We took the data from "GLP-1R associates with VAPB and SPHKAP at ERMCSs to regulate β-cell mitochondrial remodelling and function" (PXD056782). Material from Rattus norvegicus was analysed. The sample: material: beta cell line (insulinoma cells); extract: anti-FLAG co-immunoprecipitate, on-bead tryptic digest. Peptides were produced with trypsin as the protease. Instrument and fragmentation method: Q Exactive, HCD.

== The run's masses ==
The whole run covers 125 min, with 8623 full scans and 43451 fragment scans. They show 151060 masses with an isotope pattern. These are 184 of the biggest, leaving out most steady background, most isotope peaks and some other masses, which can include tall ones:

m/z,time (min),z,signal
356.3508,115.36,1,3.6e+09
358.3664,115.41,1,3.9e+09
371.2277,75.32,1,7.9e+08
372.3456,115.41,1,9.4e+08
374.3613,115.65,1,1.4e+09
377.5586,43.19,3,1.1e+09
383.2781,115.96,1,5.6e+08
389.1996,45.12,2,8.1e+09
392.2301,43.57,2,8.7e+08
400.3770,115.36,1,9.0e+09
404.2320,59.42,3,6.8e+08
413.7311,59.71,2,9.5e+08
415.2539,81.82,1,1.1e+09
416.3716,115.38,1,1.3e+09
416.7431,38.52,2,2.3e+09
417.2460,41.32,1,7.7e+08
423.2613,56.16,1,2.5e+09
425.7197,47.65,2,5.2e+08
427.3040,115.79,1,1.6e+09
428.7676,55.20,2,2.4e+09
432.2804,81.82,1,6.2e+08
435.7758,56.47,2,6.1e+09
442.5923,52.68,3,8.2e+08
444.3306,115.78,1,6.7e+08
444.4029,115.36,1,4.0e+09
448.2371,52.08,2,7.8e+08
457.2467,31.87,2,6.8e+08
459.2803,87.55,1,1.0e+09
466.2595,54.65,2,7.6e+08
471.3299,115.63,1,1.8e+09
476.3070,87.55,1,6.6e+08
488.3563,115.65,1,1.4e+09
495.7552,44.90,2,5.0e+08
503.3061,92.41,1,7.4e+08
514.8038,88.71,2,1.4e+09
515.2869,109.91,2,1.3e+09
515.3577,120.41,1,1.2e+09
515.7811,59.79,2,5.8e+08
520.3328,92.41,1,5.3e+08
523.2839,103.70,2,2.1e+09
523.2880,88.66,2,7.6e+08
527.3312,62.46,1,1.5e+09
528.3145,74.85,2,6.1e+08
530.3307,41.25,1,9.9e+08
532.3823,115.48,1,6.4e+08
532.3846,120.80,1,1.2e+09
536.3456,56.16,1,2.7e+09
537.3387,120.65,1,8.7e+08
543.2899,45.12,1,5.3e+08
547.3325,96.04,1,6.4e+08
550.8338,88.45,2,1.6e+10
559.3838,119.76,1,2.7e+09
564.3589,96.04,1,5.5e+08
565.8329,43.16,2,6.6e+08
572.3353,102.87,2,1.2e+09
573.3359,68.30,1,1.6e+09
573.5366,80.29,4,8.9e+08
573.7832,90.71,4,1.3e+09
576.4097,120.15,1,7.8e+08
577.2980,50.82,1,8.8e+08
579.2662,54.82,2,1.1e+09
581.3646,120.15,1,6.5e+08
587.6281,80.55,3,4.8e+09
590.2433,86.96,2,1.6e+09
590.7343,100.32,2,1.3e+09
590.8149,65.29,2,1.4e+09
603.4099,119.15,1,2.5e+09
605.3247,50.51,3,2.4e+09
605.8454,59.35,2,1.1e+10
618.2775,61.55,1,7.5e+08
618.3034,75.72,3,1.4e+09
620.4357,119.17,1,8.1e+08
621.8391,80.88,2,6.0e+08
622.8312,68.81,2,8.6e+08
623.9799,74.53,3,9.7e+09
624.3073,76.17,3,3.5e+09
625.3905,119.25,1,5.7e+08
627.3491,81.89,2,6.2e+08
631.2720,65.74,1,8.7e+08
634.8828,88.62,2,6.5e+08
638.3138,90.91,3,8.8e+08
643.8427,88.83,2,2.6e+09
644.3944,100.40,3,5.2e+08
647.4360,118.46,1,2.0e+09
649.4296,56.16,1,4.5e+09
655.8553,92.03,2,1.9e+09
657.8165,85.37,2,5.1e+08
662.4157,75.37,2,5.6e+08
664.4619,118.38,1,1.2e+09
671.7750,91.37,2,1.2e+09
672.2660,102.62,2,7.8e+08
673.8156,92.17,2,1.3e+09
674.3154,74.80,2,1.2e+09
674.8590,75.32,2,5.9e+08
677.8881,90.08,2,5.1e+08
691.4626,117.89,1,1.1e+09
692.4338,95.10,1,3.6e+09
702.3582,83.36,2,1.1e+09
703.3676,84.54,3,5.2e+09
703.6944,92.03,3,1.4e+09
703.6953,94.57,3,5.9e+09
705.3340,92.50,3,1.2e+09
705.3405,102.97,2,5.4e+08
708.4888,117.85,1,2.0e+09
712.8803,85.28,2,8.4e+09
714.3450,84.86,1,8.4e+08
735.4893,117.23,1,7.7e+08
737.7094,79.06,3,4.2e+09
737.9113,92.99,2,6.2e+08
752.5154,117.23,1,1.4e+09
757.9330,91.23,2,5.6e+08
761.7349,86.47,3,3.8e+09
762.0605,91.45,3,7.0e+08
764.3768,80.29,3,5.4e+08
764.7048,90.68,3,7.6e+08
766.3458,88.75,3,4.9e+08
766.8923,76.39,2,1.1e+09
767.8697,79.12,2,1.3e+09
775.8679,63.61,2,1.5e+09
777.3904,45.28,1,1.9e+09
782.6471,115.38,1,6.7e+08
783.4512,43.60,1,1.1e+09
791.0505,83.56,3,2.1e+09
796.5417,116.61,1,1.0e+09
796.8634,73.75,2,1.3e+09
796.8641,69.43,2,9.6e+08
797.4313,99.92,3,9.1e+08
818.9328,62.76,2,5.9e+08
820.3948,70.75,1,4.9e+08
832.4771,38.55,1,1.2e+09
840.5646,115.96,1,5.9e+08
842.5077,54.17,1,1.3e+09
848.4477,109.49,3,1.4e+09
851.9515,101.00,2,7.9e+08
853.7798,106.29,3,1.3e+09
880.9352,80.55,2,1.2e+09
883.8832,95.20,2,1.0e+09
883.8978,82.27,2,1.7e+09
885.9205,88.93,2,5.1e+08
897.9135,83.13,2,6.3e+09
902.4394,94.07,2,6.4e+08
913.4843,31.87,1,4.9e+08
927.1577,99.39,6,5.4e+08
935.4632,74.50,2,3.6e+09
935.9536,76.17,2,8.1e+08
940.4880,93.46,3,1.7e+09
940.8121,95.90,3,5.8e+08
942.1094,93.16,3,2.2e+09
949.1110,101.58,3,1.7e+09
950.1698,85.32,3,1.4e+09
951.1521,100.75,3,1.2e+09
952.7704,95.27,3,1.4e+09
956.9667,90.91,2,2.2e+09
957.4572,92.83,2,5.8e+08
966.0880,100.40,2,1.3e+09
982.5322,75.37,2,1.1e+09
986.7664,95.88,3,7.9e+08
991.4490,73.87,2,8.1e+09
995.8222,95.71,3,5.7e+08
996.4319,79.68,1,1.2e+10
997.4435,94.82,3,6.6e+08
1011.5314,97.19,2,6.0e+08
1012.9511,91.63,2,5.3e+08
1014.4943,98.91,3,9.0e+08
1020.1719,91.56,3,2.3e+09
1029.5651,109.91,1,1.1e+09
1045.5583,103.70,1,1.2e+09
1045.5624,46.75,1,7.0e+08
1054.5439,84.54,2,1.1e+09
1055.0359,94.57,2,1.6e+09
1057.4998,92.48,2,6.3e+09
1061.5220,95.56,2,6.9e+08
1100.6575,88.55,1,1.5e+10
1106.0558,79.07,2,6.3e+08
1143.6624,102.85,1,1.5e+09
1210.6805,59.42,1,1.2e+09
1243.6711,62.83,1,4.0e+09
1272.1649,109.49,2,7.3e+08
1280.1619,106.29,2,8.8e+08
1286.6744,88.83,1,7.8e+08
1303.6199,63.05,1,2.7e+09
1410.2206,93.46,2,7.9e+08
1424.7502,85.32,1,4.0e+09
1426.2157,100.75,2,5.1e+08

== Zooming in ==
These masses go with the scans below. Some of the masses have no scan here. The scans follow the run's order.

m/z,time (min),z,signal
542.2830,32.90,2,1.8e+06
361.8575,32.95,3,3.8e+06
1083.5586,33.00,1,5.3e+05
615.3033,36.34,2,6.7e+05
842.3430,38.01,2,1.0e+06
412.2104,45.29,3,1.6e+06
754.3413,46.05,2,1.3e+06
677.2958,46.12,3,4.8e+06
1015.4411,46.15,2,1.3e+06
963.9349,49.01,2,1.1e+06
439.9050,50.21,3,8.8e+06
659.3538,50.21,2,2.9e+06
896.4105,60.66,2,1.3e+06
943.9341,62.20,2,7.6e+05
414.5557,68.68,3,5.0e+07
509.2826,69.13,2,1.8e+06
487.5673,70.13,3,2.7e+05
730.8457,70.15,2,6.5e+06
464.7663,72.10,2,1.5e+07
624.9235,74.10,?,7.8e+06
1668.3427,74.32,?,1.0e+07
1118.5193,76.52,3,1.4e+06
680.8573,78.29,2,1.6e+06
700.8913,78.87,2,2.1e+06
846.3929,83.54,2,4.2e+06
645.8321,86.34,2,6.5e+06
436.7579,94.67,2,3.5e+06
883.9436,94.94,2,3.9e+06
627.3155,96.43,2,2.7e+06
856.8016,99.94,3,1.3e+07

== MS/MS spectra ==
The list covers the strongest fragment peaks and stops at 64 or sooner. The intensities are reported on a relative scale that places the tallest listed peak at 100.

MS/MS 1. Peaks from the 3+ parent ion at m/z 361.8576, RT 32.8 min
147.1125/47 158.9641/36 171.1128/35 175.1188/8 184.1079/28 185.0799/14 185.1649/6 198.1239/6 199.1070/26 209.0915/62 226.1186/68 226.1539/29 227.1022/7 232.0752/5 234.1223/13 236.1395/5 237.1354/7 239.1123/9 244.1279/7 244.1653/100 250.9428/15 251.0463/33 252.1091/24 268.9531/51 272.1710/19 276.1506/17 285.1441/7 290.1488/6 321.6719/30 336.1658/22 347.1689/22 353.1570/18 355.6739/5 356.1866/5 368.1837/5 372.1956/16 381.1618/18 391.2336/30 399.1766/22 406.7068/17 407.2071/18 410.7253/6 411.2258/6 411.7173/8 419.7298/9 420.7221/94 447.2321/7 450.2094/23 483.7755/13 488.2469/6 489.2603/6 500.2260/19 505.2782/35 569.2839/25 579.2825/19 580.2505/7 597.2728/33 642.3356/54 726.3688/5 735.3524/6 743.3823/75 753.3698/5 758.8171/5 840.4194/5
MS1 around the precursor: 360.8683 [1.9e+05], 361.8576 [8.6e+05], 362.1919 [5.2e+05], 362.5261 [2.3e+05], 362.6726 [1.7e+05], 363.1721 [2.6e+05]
Proposed peptides:
#1 DKPTHNFPK (confidence 99%)
Annotation: y1 = 147.1125 | int. PT-CO = 171.1128 | int. PT = 199.1070 | b2-H2O = 226.1186 | y2-H2O = 226.1539 | b2-NH3 = 227.1022 | int. TH = 239.1123 | b2 = 244.1279 | y2 = 244.1653 | int. HN = 252.1091 | b5^2 = 290.1488 | y5^2 = 321.6719 | int. PTH = 336.1658 | b6^2 = 347.1689 | int. THN = 353.1570 | prec-NH3^3 = 356.1866 | y6^2 = 372.1956 | y3 = 391.2336 | int. HNF = 399.1766 | y7-H2O^2 = 411.7173 | y7^2 = 420.7221 | int. PTHN = 450.2094 | y4-NH3 = 488.2469 | int. THNF = 500.2260 | y4 = 505.2782 | b5 = 579.2825 | y5 = 642.3356 | y6 = 743.3823

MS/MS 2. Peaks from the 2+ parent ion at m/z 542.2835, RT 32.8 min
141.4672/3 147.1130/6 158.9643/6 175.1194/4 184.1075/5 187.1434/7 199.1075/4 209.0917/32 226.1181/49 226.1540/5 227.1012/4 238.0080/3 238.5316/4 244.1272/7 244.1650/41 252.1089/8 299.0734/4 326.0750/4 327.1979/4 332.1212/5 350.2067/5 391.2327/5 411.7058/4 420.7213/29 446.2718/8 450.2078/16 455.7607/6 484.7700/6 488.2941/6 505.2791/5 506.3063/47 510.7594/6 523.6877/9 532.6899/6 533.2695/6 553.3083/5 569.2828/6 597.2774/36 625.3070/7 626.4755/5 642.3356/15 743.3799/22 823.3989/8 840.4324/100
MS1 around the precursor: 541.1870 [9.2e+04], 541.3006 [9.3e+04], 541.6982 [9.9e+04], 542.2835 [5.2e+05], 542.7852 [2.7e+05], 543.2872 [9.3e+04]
The same neutral mass as scan 1, at another charge and at about the same time. Shared peaks include that scan's b2, y1, y2, y3, y4, y5, y6 and y7^2.
Proposed peptides:
#1 DKPTHNFPK (confidence 99%)
Annotation: y1 = 147.1130 | int. PT = 199.1075 | b2-H2O = 226.1181 | y2-H2O = 226.1540 | b2-NH3 = 227.1012 | b2 = 244.1272 | y2 = 244.1650 | int. HN = 252.1089 | y3 = 391.2327 | b7-H2O^2 = 411.7058 | y7^2 = 420.7213 | int. PTHN = 450.2078 | y8^2 = 484.7700 | y4 = 505.2791 | prec-H2O^2 = 533.2695 | int. PTHNF = 597.2774 | y5-NH3 = 625.3070 | y5 = 642.3356 | y6 = 743.3799 | y7-NH3 = 823.3989 | y7 = 840.4324

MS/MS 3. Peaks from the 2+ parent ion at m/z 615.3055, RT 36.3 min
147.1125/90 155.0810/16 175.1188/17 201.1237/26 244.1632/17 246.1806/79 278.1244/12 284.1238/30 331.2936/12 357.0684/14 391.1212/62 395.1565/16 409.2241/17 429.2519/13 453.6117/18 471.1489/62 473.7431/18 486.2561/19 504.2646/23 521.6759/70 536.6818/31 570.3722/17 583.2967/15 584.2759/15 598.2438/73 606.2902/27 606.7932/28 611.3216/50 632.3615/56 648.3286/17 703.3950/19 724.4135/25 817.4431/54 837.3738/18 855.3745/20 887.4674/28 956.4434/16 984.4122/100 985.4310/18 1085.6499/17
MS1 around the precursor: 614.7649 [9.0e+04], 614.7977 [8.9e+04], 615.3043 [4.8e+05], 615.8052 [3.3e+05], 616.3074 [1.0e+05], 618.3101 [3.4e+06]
Proposed peptides:
#1 (-17.03)-QATENAKEEVK (confidence 99%)
Annotation: y1 = 147.1125 | a2 = 155.0810 | y2 = 246.1806 | b3 = 284.1238 | b4-H2O = 395.1565 | y7^2 = 409.2241 | y8^2 = 473.7431 | y4-H2O = 486.2561 | y4 = 504.2646 | b6 = 598.2438 | prec-H2O^2 = 606.2902 | prec-NH3^2 = 606.7932 | y5 = 632.3615 | y6 = 703.3950 | y7 = 817.4431 | b8-H2O = 837.3738 | b8 = 855.3745 | b9 = 984.4122

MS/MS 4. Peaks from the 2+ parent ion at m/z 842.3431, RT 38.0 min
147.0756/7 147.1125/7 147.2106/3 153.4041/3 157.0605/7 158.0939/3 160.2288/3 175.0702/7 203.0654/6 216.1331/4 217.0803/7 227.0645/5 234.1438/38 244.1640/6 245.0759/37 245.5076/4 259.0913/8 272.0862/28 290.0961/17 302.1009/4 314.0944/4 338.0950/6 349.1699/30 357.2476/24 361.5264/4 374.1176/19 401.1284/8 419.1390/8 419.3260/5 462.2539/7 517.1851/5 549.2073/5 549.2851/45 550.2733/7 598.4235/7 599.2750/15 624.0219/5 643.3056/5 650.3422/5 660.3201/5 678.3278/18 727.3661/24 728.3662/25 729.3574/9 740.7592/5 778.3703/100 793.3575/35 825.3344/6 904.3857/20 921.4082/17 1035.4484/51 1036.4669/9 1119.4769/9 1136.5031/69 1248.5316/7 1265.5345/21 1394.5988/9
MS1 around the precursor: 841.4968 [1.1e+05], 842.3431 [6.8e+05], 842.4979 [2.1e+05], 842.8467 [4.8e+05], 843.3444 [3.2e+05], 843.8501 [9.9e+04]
Proposed peptides:
#1 SSDEETNQDESLDSK (confidence 99%)
Annotation: a2 = 147.0756 | y1 = 147.1125 | b2-H2O = 157.0605 | b2 = 175.0702 | int. SD = 203.0654 | y2-H2O = 216.1331 | int. ES = 217.0803 | int. DE-H2O = 227.0645 | y2 = 234.1438 | int. DE = 245.0759 | int. EE = 259.0913 | b3-H2O = 272.0862 | b3 = 290.0961 | y3 = 349.1699 | int. DEE = 374.1176 | b4-H2O = 401.1284 | b4 = 419.1390 | y4 = 462.2539 | y5 = 549.2851 | y6-H2O = 660.3201 | y6 = 678.3278 | y7 = 793.3575 | y8-NH3 = 904.3857 | y8 = 921.4082 | y9 = 1035.4484 | y10-NH3 = 1119.4769 | y10 = 1136.5031 | y11-NH3 = 1248.5316 | y11 = 1265.5345 | y12 = 1394.5988

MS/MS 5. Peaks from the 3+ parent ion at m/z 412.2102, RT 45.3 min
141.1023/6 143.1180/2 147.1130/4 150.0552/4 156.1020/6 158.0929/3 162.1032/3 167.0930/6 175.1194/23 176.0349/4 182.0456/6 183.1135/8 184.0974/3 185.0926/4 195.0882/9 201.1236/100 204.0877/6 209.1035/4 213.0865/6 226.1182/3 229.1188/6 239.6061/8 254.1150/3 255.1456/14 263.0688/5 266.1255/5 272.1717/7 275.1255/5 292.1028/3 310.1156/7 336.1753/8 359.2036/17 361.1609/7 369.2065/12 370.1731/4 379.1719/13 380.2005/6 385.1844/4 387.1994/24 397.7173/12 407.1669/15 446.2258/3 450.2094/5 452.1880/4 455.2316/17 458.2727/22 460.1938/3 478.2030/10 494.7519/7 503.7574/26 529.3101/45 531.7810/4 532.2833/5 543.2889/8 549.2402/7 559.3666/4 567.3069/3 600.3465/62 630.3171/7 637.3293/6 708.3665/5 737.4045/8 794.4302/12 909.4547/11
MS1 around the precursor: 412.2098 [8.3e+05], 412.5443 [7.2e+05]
Proposed peptides:
#1 DLPDGHAAVSPR (confidence 99%)
Annotation: y1-NH3 = 158.0929 | int. GH-CO = 167.0930 | y1 = 175.1194 | int. SP = 185.0926 | int. GH = 195.0882 | a2 = 201.1236 | int. HA = 209.1035 | int. PD = 213.0865 | b2 = 229.1188 | y2-NH3 = 255.1456 | int. GHA = 266.1255 | y2 = 272.1717 | int. DGH = 310.1156 | y10^3 = 336.1753 | y3 = 359.2036 | y7^2 = 369.2065 | y8^2 = 397.7173 | int. PDGH = 407.1669 | y9-H2O^2 = 446.2258 | y9^2 = 455.2316 | y4 = 458.2727 | int. PDGHA = 478.2030 | y10-H2O^2 = 494.7519 | y10^2 = 503.7574 | y5 = 529.3101 | int. PDGHAA = 549.2402 | y6 = 600.3465 | y7 = 737.4045 | y8 = 794.4302 | y9 = 909.4547

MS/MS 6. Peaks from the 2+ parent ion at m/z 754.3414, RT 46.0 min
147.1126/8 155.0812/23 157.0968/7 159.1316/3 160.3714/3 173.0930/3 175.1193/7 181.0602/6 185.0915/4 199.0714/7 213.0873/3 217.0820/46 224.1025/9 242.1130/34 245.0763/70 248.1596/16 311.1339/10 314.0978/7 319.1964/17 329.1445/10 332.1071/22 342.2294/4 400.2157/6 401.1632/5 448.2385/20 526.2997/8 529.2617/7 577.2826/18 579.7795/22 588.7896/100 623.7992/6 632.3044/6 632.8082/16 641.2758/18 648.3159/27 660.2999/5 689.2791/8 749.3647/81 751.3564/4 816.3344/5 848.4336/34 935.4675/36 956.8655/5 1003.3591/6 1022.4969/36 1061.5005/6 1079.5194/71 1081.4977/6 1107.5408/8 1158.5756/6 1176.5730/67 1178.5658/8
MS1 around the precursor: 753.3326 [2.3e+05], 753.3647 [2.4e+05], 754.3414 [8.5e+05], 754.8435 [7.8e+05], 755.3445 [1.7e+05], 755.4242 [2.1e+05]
Proposed peptides:
#1 DESPGSSVTAEEATK (confidence 99%)
Annotation: y1 = 147.1126 | int. PG = 155.0812 | int. SP-CO = 157.0968 | int. TA = 173.0930 | int. SP = 185.0915 | a2 = 217.0820 | int. SPG-H2O = 224.1025 | int. SPG = 242.1130 | b2 = 245.0763 | y2 = 248.1596 | b3-H2O = 314.0978 | y3 = 319.1964 | int. SPGS = 329.1445 | b3 = 332.1071 | int. AEEA = 401.1632 | y4 = 448.2385 | int. PGSSVT = 529.2617 | y5 = 577.2826 | y12-H2O^2 = 579.7795 | y12^2 = 588.7896 | y13^2 = 632.3044 | y6 = 648.3159 | y7 = 749.3647 | y8 = 848.4336 | y9 = 935.4675 | y10 = 1022.4969 | y11-H2O = 1061.5005 | y11 = 1079.5194 | y12 = 1176.5730

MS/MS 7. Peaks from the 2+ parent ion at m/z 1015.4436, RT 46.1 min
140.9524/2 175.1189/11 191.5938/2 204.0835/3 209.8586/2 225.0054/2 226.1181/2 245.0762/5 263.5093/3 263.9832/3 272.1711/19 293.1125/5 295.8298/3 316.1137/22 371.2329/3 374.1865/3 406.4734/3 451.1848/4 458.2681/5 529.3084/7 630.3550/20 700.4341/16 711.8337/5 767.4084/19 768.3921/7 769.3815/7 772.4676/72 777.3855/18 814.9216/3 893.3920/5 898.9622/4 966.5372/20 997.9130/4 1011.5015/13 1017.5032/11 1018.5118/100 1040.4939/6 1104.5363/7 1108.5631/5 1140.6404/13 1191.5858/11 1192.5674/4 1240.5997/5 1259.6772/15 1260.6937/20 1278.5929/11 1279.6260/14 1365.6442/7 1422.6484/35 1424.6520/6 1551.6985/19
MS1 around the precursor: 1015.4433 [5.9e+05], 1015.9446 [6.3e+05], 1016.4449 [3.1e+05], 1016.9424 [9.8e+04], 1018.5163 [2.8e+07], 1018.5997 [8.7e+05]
Proposed peptides:
#1 EDAYEGSSSSSYHTASVPR (confidence 99%)
Annotation: y1 = 175.1189 | b2 = 245.0762 | y2 = 272.1711 | b3 = 316.1137 | y3 = 371.2329 | y4 = 458.2681 | y5 = 529.3084 | y6 = 630.3550 | y14^2 = 711.8337 | y7 = 767.4084 | y17^2 = 893.3920 | y9 = 1017.5032 | y10 = 1104.5363 | y11 = 1191.5858 | y12 = 1278.5929 | y13 = 1365.6442 | y14 = 1422.6484 | y15 = 1551.6985

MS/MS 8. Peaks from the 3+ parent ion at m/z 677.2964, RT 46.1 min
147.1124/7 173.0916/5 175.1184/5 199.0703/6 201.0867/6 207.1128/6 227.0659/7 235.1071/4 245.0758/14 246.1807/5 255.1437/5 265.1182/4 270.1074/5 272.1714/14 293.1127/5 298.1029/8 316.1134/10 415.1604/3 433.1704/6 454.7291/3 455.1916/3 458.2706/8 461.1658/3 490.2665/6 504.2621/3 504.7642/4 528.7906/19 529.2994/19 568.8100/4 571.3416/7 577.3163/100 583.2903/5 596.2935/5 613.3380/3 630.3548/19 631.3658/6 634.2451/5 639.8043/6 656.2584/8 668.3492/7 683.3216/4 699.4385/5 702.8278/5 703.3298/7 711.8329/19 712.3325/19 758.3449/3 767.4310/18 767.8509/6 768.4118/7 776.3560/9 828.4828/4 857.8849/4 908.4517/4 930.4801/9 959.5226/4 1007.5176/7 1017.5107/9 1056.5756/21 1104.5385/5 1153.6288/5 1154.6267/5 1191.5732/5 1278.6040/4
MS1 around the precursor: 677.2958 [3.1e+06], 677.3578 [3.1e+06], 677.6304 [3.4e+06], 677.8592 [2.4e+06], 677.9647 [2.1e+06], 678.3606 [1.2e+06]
Same neutral mass as scan 7, in a different charge state and at about the same time. The peaks in common include that scan's y2, y4, y6, y9, y10, y11, y12 and y14^2.
Proposed peptides:
#1 EDAYEGSSSSSYHTASVPR (confidence 99%)
Annotation: int. TA = 173.0916 | y1 = 175.1184 | int. AY-CO = 207.1128 | b2-H2O = 227.0659 | int. AY = 235.1071 | b2 = 245.0758 | y2-NH3 = 255.1437 | int. YE-CO = 265.1182 | y2 = 272.1714 | int. YE = 293.1127 | b3-H2O = 298.1029 | b3 = 316.1134 | y4 = 458.2706 | b4-H2O = 461.1658 | y11^2 = 596.2935 | y6 = 630.3548 | y12^2 = 639.8043 | y13^2 = 683.3216 | y14-H2O^2 = 702.8278 | y14-H2O^2 iso1 = 703.3298 | y14^2 = 711.8329 | y14^2 iso1 = 712.3325 | y15^2 = 776.3560 | y16^2 = 857.8849 | y8 = 930.4801 | y9 = 1017.5107 | y10 = 1104.5385 | y11 = 1191.5732 | y12 = 1278.6040

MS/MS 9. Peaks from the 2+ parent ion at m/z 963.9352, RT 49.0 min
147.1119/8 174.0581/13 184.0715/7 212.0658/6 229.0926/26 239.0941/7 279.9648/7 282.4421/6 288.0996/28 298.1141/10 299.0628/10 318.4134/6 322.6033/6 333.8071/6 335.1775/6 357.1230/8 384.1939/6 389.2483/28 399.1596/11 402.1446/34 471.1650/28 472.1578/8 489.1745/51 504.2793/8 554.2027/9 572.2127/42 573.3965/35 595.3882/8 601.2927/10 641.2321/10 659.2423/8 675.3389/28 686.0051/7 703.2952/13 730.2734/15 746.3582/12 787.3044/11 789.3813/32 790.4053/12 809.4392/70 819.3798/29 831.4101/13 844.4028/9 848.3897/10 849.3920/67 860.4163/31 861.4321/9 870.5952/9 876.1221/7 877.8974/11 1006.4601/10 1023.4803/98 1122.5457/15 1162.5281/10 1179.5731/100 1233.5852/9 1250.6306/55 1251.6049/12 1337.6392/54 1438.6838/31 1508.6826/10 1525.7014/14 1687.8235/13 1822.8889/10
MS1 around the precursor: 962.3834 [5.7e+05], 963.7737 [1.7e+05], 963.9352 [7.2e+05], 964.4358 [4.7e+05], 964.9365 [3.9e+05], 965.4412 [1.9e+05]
Proposed peptides:
#1 (+42.01)-MNNSTSAGVYANGNDNKK (confidence 99%)
Annotation: y1 = 147.1119 | b1 = 174.0581 | int. NN = 229.0926 | b2 = 288.0996 | y3 = 389.2483 | b3 = 402.1446 | b4-H2O = 471.1650 | b4 = 489.1745 | y4 = 504.2793 | b5-H2O = 572.2127 | y5-NH3 = 601.2927 | b6-H2O = 659.2423 | y6 = 675.3389 | b7-H2O = 730.2734 | b8-H2O = 787.3044 | y7 = 789.3813 | y8 = 860.4163 | y9-NH3 = 1006.4601 | y9 = 1023.4803 | y10 = 1122.5457 | y11 = 1179.5731 | y12-NH3 = 1233.5852 | y13 = 1337.6392 | y14 = 1438.6838 | y15-NH3 = 1508.6826 | y15 = 1525.7014

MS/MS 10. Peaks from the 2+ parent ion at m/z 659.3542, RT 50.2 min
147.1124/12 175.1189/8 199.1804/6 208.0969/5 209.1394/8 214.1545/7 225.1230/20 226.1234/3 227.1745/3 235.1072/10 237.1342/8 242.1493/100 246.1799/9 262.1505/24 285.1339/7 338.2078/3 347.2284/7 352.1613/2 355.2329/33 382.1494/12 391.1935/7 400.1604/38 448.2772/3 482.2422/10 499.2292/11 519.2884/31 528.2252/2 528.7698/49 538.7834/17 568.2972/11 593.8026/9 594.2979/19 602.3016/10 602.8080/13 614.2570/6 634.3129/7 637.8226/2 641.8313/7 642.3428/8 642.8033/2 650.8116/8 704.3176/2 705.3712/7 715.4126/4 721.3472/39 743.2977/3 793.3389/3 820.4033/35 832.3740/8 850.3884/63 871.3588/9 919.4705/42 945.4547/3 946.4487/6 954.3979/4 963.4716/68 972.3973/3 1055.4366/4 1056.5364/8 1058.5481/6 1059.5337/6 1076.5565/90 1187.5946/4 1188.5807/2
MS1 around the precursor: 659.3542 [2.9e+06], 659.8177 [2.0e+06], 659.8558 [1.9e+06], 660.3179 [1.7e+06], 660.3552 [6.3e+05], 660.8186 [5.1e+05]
Proposed peptides:
#1 LQLLESDKESR (confidence 99%)
Annotation: y1 = 175.1189 | int. LL-CO = 199.1804 | a2 = 214.1545 | b2-NH3 = 225.1230 | int. LL = 227.1745 | b2 = 242.1493 | y2 = 262.1505 | b3-NH3 = 338.2078 | b3 = 355.2329 | y3 = 391.1935 | y8^2 = 482.2422 | y4 = 519.2884 | y9^2 = 538.7834 | y10-H2O^2 = 593.8026 | y10-NH3^2 = 594.2979 | y10^2 = 602.8080 | y5 = 634.3129 | y6-NH3 = 704.3176 | y6 = 721.3472 | y7-H2O = 832.3740 | y7 = 850.3884 | y8-H2O = 945.4547 | y8-NH3 = 946.4487 | y8 = 963.4716 | y9-H2O = 1058.5481 | y9-NH3 = 1059.5337 | y9 = 1076.5565 | y10-NH3 = 1187.5946
Another precursor seems to contribute: DFHVDEQTTVK, charge 2, m/z 659.82; its peaks: y1 = 147.1124 | y2 = 246.1799 | y3 = 347.2284 | b3 = 400.1604 | y4 = 448.2772 | b4 = 499.2292 | b5 = 614.2570 | y6 = 705.3712 | b6 = 743.2977 | y7 = 820.4033 | b7 = 871.3588 | y8 = 919.4705 | b8 = 972.3973 | y9 = 1056.5364

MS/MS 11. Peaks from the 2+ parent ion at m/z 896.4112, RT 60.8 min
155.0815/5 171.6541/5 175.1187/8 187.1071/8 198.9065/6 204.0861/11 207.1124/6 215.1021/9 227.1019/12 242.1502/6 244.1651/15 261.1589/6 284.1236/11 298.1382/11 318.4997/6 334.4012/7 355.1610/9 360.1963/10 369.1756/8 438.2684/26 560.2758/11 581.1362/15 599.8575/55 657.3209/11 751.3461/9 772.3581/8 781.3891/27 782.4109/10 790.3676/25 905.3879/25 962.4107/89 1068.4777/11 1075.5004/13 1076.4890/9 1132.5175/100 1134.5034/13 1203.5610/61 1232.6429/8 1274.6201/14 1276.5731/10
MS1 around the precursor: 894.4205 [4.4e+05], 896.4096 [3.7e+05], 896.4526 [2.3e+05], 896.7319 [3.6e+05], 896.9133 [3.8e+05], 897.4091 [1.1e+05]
Proposed peptides:
#1 YAGPEAAGLGDTEAEAGGR (confidence 99%)
Annotation: int. GP = 155.0815 | y1 = 175.1187 | a2 = 207.1124 | int. PE = 227.1019 | int. AGL = 242.1502 | int. GPE = 284.1236 | int. PEA = 298.1382 | int. AGPE = 355.1610 | y4 = 360.1963 | int. PEAA = 369.1756 | y6 = 560.2758 | y8-H2O = 772.3581 | y8 = 790.3676 | y9 = 905.3879 | y10 = 962.4107 | y11 = 1075.5004 | y12 = 1132.5175 | y13 = 1203.5610

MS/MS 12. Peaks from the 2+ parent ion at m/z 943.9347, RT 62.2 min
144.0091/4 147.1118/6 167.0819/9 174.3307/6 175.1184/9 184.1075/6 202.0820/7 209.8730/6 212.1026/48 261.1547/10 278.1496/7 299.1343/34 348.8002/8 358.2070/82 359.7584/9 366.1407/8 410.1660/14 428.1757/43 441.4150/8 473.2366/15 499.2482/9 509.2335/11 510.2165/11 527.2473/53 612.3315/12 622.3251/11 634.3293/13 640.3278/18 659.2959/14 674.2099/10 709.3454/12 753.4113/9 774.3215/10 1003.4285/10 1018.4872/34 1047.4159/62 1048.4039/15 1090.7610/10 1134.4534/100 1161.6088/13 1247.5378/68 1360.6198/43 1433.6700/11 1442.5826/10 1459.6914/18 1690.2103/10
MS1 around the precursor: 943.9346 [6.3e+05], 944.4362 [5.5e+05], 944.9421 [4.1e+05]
Proposed peptides:
#1 PNSEVLLSGSEDADDPNK (confidence 99%)
Annotation: y1 = 147.1118 | a2 = 184.1075 | int. NS = 202.0820 | b2 = 212.1026 | y2 = 261.1547 | b3 = 299.1343 | y3 = 358.2070 | b4-H2O = 410.1660 | b4 = 428.1757 | y4 = 473.2366 | a5 = 499.2482 | b5-H2O = 509.2335 | b5-NH3 = 510.2165 | b5 = 527.2473 | a6 = 612.3315 | b6-H2O = 622.3251 | b6 = 640.3278 | y6 = 659.2959 | b7 = 753.4113 | y7 = 774.3215 | y10 = 1047.4159 | y11 = 1134.4534 | y12 = 1247.5378 | y13 = 1360.6198 | y14 = 1459.6914

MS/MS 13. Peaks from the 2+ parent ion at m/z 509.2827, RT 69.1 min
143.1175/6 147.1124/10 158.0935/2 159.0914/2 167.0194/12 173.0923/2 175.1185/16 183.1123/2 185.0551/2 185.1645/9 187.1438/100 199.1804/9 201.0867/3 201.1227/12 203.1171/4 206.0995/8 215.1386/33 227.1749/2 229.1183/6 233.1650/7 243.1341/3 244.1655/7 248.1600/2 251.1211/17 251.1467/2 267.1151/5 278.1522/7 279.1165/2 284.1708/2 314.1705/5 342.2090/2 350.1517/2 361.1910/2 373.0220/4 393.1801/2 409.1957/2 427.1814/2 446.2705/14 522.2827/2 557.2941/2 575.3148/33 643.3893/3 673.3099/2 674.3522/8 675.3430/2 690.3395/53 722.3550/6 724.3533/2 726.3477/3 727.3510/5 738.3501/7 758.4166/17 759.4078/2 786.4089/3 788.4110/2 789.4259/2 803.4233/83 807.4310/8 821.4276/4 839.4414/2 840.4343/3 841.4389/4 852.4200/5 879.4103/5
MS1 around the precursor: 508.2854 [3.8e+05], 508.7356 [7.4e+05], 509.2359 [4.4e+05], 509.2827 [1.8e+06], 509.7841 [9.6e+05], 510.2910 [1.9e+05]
Proposed peptides:
#1 TLLDESLAR (confidence 99%)
Annotation: y1-NH3 = 158.0935 | y1 = 175.1185 | int. SL-H2O = 183.1123 | a2 = 187.1438 | int. LL-CO = 199.1804 | int. SL = 201.1227 | b2 = 215.1386 | int. LL = 227.1749 | int. LD = 229.1183 | y3-NH3 = 342.2090 | y4 = 446.2705 | y5 = 575.3148 | y6-NH3 = 673.3099 | y6 = 690.3395 | y7 = 803.4233

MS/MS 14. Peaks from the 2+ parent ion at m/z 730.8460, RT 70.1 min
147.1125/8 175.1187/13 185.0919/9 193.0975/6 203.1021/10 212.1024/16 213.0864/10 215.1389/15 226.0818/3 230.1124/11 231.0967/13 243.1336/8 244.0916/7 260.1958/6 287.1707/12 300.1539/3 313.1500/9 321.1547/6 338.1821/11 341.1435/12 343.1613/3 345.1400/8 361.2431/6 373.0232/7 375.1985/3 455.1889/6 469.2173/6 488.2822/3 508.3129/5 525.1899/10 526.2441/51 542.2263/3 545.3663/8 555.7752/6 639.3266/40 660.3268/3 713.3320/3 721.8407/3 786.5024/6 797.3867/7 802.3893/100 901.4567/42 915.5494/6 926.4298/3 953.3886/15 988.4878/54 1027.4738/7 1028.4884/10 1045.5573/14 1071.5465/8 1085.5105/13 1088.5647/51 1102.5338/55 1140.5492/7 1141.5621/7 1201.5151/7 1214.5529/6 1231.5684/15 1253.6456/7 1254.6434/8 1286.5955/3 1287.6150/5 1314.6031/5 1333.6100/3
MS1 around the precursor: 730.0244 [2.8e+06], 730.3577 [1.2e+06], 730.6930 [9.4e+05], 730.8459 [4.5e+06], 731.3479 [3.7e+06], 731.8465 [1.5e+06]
Proposed peptides:
#1 GATENSVYLGMYR (confidence 99%)
Annotation: y1 = 175.1187 | int. TE-CO = 203.1021 | b3-H2O = 212.1024 | int. TE-H2O = 213.0864 | int. EN-H2O = 226.0818 | b3 = 230.1124 | int. TE = 231.0967 | int. EN = 244.0916 | y2-NH3 = 321.1547 | y2 = 338.1821 | b4-H2O = 341.1435 | int. TEN = 345.1400 | b5-H2O = 455.1889 | y3 = 469.2173 | y4 = 526.2441 | b6-H2O = 542.2263 | y5 = 639.3266 | prec-H2O^2 = 721.8407 | y6 = 802.3893 | y7 = 901.4567 | y8 = 988.4878 | y9-NH3 = 1085.5105 | y9 = 1102.5338 | y10-NH3 = 1214.5529 | y10 = 1231.5684 | y11-H2O = 1314.6031

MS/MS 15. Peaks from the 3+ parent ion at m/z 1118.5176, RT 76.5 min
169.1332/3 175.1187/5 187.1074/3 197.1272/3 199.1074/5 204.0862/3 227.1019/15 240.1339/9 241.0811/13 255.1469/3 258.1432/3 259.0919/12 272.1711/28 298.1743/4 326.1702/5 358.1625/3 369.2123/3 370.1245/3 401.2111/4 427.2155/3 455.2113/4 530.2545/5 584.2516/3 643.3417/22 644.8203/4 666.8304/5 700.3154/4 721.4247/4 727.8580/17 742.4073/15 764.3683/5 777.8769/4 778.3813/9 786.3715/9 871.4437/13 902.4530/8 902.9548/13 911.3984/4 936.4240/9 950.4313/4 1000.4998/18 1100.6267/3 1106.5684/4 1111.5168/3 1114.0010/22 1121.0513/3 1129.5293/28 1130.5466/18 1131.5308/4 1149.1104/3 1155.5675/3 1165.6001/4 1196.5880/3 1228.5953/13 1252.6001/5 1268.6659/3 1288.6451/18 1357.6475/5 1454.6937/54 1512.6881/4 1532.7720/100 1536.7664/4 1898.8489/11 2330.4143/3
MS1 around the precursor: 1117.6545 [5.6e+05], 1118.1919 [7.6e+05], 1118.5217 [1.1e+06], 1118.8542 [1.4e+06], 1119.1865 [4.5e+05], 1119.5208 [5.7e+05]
Proposed peptides:
#1 EKPVTAIQQEEEEEEEPEVEEEVIEEPR at M+1 (confidence 85%)
Annotation: int. PV-CO = 169.1332 | y1 = 175.1187 | int. PV = 197.1272 | int. EP-CO = 199.1074 | int. EP = 227.1019 | b2-H2O = 240.1339 | int. EE-H2O = 241.0811 | y2-NH3 = 255.1469 | b2 = 258.1432 | int. EE = 259.0919 | y2 = 272.1711 | int. PVT = 298.1743 | int. PEV = 326.1702 | int. EVE = 358.1625 | int. PVTA = 369.2123 | y3 = 401.2111 | int. EPEV = 455.2113 | y4 = 530.2545 | int. PEVEE = 584.2516 | y5 = 643.3417 | b7-H2O = 721.4247 | y12^2 = 727.8580 | y6 = 742.4073 | y7 = 871.4437 | y8 = 1000.4998 | b10-H2O = 1106.5684 | y9-H2O = 1111.5168 | y9 = 1129.5293 | y10 = 1228.5953 | y11 = 1357.6475 | y12 = 1454.6937 | b16 = 1898.8489

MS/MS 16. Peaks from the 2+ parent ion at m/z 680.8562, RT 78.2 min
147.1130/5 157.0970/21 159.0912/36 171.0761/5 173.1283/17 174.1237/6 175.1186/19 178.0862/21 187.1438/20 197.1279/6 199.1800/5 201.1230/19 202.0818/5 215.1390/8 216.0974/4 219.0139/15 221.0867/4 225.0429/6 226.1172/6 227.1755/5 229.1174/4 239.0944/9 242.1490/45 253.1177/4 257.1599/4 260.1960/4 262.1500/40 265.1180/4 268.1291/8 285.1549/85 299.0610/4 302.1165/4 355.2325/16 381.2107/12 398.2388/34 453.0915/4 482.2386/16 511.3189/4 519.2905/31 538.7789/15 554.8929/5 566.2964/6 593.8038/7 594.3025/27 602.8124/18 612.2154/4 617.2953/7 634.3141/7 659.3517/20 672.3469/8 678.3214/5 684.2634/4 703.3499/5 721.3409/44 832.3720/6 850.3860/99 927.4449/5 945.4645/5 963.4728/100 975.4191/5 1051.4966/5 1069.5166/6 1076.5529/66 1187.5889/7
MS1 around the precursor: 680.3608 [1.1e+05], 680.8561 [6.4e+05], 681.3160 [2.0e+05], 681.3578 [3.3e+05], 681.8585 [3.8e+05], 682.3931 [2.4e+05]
Compared with scan 10, this peptide measures about 43.00 Da heavier. Recurring here: scan 10's y5, y6, y7, y8, y8^2, y9, y9^2 and y10^2. Shifted by that mass: that scan's b2 to 285.1549, b3 to 398.2388.
Proposed peptides:
#1 (+43.01)-LQLLESDKESR (confidence 85%)
Annotation: b1 = 157.0970 | y1 = 175.1186 | int. LL-CO = 199.1800 | int. LL = 227.1755 | int. QL = 242.1490 | a2 = 257.1599 | y2 = 262.1500 | b2-NH3 = 268.1291 | b2 = 285.1549 | int. QLL = 355.2325 | b3-NH3 = 381.2107 | b3 = 398.2388 | y8^2 = 482.2386 | b4 = 511.3189 | y4 = 519.2905 | y9^2 = 538.7789 | b10^2 = 593.8038 | y10-NH3^2 = 594.3025 | y10^2 = 602.8124 | y5-NH3 = 617.2953 | y5 = 634.3141 | prec-NH3^2 = 672.3469 | y6 = 721.3409 | y7-H2O = 832.3720 | y7 = 850.3860 | y8-H2O = 945.4645 | y8 = 963.4728 | y9 = 1076.5529 | y10-NH3 = 1187.5889

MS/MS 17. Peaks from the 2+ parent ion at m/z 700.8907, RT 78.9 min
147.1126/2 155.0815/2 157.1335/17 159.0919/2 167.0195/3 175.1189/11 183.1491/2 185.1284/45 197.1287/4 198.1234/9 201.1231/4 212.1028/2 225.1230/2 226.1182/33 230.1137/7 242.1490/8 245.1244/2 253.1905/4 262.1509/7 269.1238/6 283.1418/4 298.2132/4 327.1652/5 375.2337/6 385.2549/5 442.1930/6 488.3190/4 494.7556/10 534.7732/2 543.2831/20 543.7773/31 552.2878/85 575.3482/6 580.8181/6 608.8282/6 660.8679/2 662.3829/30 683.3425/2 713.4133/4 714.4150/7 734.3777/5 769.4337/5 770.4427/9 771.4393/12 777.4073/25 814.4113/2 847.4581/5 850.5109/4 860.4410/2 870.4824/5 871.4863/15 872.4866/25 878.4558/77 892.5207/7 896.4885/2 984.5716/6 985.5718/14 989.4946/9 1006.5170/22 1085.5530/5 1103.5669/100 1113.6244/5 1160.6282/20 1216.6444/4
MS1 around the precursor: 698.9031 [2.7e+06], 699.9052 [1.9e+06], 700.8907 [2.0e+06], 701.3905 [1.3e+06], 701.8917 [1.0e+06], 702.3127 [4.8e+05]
Proposed peptides:
#1 LALPQTDSSLLSR (confidence 99%)
Annotation: a2 = 157.1335 | y1 = 175.1189 | b2 = 185.1284 | int. PQ-CO = 198.1234 | int. SL = 201.1231 | int. QT-H2O = 212.1028 | int. PQ = 226.1182 | int. QT = 230.1137 | y2-NH3 = 245.1244 | y2 = 262.1509 | b3 = 298.2132 | int. PQT = 327.1652 | y3 = 375.2337 | int. PQTD = 442.1930 | y4 = 488.3190 | y9-H2O^2 = 494.7556 | y10-H2O^2 = 543.2831 | y10-NH3^2 = 543.7773 | y10^2 = 552.2878 | y5 = 575.3482 | y11^2 = 608.8282 | y6 = 662.3829 | y7 = 777.4073 | y8-H2O = 860.4410 | y8 = 878.4558 | y9-NH3 = 989.4946 | y9 = 1006.5170 | y10-H2O = 1085.5530 | y10 = 1103.5669 | y11 = 1216.6444

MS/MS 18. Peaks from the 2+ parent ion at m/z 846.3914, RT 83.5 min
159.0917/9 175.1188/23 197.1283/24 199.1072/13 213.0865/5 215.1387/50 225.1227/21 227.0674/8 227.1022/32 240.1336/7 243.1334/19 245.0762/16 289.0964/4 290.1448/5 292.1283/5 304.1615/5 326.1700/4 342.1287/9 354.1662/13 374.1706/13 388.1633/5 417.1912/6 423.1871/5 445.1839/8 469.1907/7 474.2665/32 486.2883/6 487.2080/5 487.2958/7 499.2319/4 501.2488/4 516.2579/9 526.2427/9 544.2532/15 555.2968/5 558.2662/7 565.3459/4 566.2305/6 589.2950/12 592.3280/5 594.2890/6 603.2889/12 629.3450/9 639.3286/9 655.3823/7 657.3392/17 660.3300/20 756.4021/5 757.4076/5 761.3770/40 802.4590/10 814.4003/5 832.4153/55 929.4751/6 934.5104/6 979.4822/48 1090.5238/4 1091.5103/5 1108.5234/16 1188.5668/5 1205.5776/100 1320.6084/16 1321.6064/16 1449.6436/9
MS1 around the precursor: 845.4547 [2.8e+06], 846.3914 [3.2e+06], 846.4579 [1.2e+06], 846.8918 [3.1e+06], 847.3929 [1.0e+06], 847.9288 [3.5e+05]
Proposed peptides:
#1 ELEDPEFATADALDR (confidence 99%)
Annotation: y1 = 175.1188 | int. PE-CO = 199.1072 | int. DP = 213.0865 | a2 = 215.1387 | b2-H2O = 225.1227 | int. ED-H2O = 227.0674 | int. PE = 227.1022 | b2 = 243.1334 | int. ED = 245.0762 | y2 = 290.1448 | int. EDP = 342.1287 | b3-H2O = 354.1662 | int. PEF = 374.1706 | b4-H2O = 469.1907 | y4 = 474.2665 | y5 = 589.2950 | y11-H2O^2 = 594.2890 | y11^2 = 603.2889 | y6 = 660.3300 | y7 = 761.3770 | y8-H2O = 814.4003 | y8 = 832.4153 | y9 = 979.4822 | y10-H2O = 1090.5238 | y10 = 1108.5234 | y11 = 1205.5776 | y12 = 1320.6084 | y12 iso1 = 1321.6064 | y13 = 1449.6436

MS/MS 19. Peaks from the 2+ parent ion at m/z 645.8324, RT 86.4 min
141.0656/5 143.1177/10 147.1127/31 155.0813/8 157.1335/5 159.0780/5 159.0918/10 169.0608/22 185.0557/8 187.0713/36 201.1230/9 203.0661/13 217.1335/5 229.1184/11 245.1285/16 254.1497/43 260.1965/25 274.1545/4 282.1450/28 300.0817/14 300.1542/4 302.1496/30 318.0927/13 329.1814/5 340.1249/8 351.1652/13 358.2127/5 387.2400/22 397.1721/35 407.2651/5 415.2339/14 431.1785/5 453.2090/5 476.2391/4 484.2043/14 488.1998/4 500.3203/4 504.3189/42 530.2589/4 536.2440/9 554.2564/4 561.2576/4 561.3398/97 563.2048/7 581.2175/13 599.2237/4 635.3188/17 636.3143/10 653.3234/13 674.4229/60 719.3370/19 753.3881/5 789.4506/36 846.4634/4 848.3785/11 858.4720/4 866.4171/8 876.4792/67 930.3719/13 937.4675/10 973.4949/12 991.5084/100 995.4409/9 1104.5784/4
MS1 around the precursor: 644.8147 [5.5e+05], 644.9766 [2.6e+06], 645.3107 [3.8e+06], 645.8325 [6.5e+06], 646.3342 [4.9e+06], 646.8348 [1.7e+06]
Proposed peptides:
#1 EGIDSDIGPFIK (confidence 99%)
Annotation: y1 = 147.1127 | int. GP = 155.0813 | a2 = 159.0780 | b2-H2O = 169.0608 | b2 = 187.0713 | int. ID-CO = 201.1230 | int. PF-CO = 217.1335 | int. ID = 229.1184 | int. PF = 245.1285 | y2 = 260.1965 | b3-H2O = 282.1450 | int. DSD-H2O = 300.0817 | b3 = 300.1542 | int. GPF = 302.1496 | int. DSD = 318.0927 | int. PFI = 358.2127 | b4-H2O = 397.1721 | y3 = 407.2651 | int. IGPF = 415.2339 | int. IDSD = 431.1785 | b5-H2O = 484.2043 | y4 = 504.3189 | y5 = 561.3398 | y6 = 674.4229 | y7 = 789.4506 | y8-H2O = 858.4720 | y8 = 876.4792 | y9-H2O = 973.4949 | y9 = 991.5084
Another precursor seems to contribute: SDHLTVVNAFEGWEEAK, charge 3, m/z 644.64; its peaks: b2 = 203.0661 | b3 = 340.1249 | b4 = 453.2090 | b5 = 554.2564 | b6 = 653.3234 | y6 = 719.3370 | y7 = 848.3785 | b9 = 937.4675 | y8 = 995.4409

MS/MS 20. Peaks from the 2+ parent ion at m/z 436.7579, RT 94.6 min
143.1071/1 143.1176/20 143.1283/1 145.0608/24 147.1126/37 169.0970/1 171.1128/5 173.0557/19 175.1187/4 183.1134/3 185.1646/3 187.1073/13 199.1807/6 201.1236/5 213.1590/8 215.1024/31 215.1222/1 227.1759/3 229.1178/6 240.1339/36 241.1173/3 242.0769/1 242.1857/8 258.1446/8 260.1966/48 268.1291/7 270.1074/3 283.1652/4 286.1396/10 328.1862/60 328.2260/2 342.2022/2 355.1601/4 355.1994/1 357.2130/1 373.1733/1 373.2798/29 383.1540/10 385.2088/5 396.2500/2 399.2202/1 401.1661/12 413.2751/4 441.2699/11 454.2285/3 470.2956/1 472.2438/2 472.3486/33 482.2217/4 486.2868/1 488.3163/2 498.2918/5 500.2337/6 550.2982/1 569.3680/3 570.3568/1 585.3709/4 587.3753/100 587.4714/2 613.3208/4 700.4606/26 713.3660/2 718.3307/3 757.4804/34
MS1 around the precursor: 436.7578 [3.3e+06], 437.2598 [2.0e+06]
Proposed peptides:
#1 EGVVDILK (confidence 98%)
Annotation: y1 = 147.1126 | y2-H2O = 242.1857 | a3 = 258.1446 | y2 = 260.1966 | b3-H2O = 268.1291 | b3 = 286.1396 | int. VDI = 328.1862 | int. DIL = 342.2022 | a4 = 357.2130 | y3 = 373.2798 | b4 = 385.2088 | int. VDIL = 441.2699 | y4-H2O = 470.2956 | b5-H2O = 482.2217 | b5 = 500.2337 | y5-H2O = 569.3680 | y5 = 587.3753 | b6 = 613.3208

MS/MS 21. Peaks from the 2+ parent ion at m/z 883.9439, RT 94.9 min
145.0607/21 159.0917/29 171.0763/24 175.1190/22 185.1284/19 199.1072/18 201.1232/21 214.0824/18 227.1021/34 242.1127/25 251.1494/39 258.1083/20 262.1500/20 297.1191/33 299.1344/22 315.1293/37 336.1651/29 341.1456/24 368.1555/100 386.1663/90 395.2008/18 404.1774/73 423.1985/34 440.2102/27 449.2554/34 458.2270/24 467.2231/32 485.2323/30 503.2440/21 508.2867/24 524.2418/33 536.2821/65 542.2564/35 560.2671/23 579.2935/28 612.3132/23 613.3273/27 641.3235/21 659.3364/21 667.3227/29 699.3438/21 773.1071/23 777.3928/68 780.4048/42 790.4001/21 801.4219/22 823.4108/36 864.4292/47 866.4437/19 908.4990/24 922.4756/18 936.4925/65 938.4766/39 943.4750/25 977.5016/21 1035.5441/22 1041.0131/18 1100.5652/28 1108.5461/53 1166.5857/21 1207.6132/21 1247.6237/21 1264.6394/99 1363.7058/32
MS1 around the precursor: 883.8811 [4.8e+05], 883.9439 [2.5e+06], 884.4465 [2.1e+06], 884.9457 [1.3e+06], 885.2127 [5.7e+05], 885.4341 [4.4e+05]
Proposed peptides:
#1 SGSTAVGVMISPTHIYF (confidence 99%)
Annotation: b2 = 145.0607 | b3-H2O = 214.0824 | b4-H2O = 315.1293 | int. PTH = 336.1651 | b5-H2O = 386.1663 | b5 = 404.1774 | int. SPTH = 423.1985 | b6-H2O = 485.2323 | b6 = 503.2440 | b7-H2O = 542.2564 | b7 = 560.2671 | y4 = 579.2935 | int. PTHIY = 612.3132 | b8-H2O = 641.3235 | b8 = 659.3364 | y6 = 777.3928 | y7 = 864.4292 | y8 = 977.5016 | y9 = 1108.5461 | y10 = 1207.6132 | y11 = 1264.6394 | y12 = 1363.7058

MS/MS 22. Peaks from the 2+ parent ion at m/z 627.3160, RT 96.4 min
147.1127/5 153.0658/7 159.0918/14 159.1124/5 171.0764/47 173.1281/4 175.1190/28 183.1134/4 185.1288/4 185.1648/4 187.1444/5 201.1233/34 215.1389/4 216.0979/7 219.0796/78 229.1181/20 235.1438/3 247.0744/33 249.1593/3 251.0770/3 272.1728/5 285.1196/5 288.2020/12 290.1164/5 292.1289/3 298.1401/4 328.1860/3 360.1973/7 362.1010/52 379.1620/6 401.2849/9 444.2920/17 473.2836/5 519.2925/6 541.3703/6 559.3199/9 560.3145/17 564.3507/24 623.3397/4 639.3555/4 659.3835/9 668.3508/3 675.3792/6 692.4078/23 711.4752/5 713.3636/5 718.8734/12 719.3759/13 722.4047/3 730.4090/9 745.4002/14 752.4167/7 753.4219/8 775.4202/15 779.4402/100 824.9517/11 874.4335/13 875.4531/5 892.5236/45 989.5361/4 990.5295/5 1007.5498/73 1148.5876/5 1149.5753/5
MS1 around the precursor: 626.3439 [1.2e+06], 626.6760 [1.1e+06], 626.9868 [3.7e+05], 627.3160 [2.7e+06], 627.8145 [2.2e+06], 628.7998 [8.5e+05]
Proposed peptides:
#1 DMDLSQYIIR (confidence 99%)
Annotation: int. LS-CO = 173.1281 | y1 = 175.1190 | int. LS-H2O = 183.1134 | int. LS = 201.1233 | int. SQ = 216.0979 | a2 = 219.0796 | int. DL = 229.1181 | b2 = 247.0744 | y2 = 288.2020 | int. QY = 292.1289 | b3 = 362.1010 | int. SQY = 379.1620 | y3 = 401.2849 | y4 = 564.3507 | y5-NH3 = 675.3792 | y5 = 692.4078 | y6 = 779.4402 | y7 = 892.5236 | y8-H2O = 989.5361 | y8-NH3 = 990.5295 | y8 = 1007.5498

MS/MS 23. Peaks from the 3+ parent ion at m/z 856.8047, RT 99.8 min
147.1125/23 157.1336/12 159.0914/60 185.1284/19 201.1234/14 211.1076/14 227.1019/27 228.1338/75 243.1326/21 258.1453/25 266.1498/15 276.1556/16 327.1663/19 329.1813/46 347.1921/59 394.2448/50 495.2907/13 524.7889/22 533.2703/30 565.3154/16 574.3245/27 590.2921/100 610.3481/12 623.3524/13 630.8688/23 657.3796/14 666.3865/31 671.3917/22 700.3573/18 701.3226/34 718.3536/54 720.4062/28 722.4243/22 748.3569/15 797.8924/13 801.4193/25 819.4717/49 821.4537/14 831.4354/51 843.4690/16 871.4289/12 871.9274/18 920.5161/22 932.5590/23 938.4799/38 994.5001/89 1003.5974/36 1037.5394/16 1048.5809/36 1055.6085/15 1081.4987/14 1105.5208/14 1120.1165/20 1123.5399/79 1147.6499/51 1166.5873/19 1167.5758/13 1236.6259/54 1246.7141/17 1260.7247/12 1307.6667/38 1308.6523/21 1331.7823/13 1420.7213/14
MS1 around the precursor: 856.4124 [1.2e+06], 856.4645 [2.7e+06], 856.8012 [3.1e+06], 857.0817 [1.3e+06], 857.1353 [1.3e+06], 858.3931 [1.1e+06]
Proposed peptides:
#1 VQTPPAKPSAAVLALEYLQGWAEK at M+1 (confidence 99%)
Annotation: y1 = 147.1125 | int. LA-CO = 157.1336 | immonium W = 159.0914 | int. LA = 185.1284 | b2-NH3 = 211.1076 | b2 = 228.1338 | int. LE = 243.1326 | y2-H2O = 258.1453 | int. PPA = 266.1498 | y2 = 276.1556 | int. QTP = 327.1663 | b3 = 329.1813 | y3 = 347.1921 | int. PPAK = 394.2448 | b11^2 = 524.7889 | y4 = 533.2703 | b12-H2O^2 = 565.3154 | b12^2 = 574.3245 | y5 = 590.2921 | b13^2 = 630.8688 | b14-H2O^2 = 657.3796 | b14^2 = 666.3865 | y6-NH3 = 701.3226 | y6 = 718.3536 | b7 = 722.4243 | b8 = 819.4717 | y7 = 831.4354 | y8 = 994.5001 | b11 = 1048.5809 | y9-H2O = 1105.5208 | y21^2 = 1120.1165 | y9 = 1123.5399 | b12 = 1147.6499 | y10 = 1236.6259 | b13 = 1260.7247 | y11 = 1307.6667

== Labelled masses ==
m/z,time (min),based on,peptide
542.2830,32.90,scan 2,DKPTHNFPK
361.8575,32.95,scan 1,DKPTHNFPK
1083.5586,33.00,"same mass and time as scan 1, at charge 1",DKPTHNFPK
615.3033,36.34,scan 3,(-17.03)-QATENAKEEVK
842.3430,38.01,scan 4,SSDEETNQDESLDSK
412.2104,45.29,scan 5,DLPDGHAAVSPR
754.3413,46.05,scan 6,DESPGSSVTAEEATK
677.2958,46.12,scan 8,EDAYEGSSSSSYHTASVPR
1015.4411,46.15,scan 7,EDAYEGSSSSSYHTASVPR
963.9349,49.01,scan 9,(+42.01)-MNNSTSAGVYANGNDNKK
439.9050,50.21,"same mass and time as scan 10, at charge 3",LQLLESDKESR
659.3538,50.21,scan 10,LQLLESDKESR
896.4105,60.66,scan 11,YAGPEAAGLGDTEAEAGGR
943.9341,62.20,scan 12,PNSEVLLSGSEDADDPNK
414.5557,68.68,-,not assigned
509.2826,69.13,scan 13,TLLDESLAR
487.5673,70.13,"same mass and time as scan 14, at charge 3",GATENSVYLGMYR
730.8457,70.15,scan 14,GATENSVYLGMYR
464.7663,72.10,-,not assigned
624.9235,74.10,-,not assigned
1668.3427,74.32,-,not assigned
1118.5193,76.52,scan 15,EKPVTAIQQEEEEEEEPEVEEEVIEEPR at M+1
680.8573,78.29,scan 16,(+43.01)-LQLLESDKESR
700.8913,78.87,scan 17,LALPQTDSSLLSR
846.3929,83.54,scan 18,ELEDPEFATADALDR
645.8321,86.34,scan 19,EGIDSDIGPFIK
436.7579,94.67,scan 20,EGVVDILK
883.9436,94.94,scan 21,SGSTAVGVMISPTHIYF
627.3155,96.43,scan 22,DMDLSQYIIR
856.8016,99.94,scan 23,VQTPPAKPSAAVLALEYLQGWAEK at M+1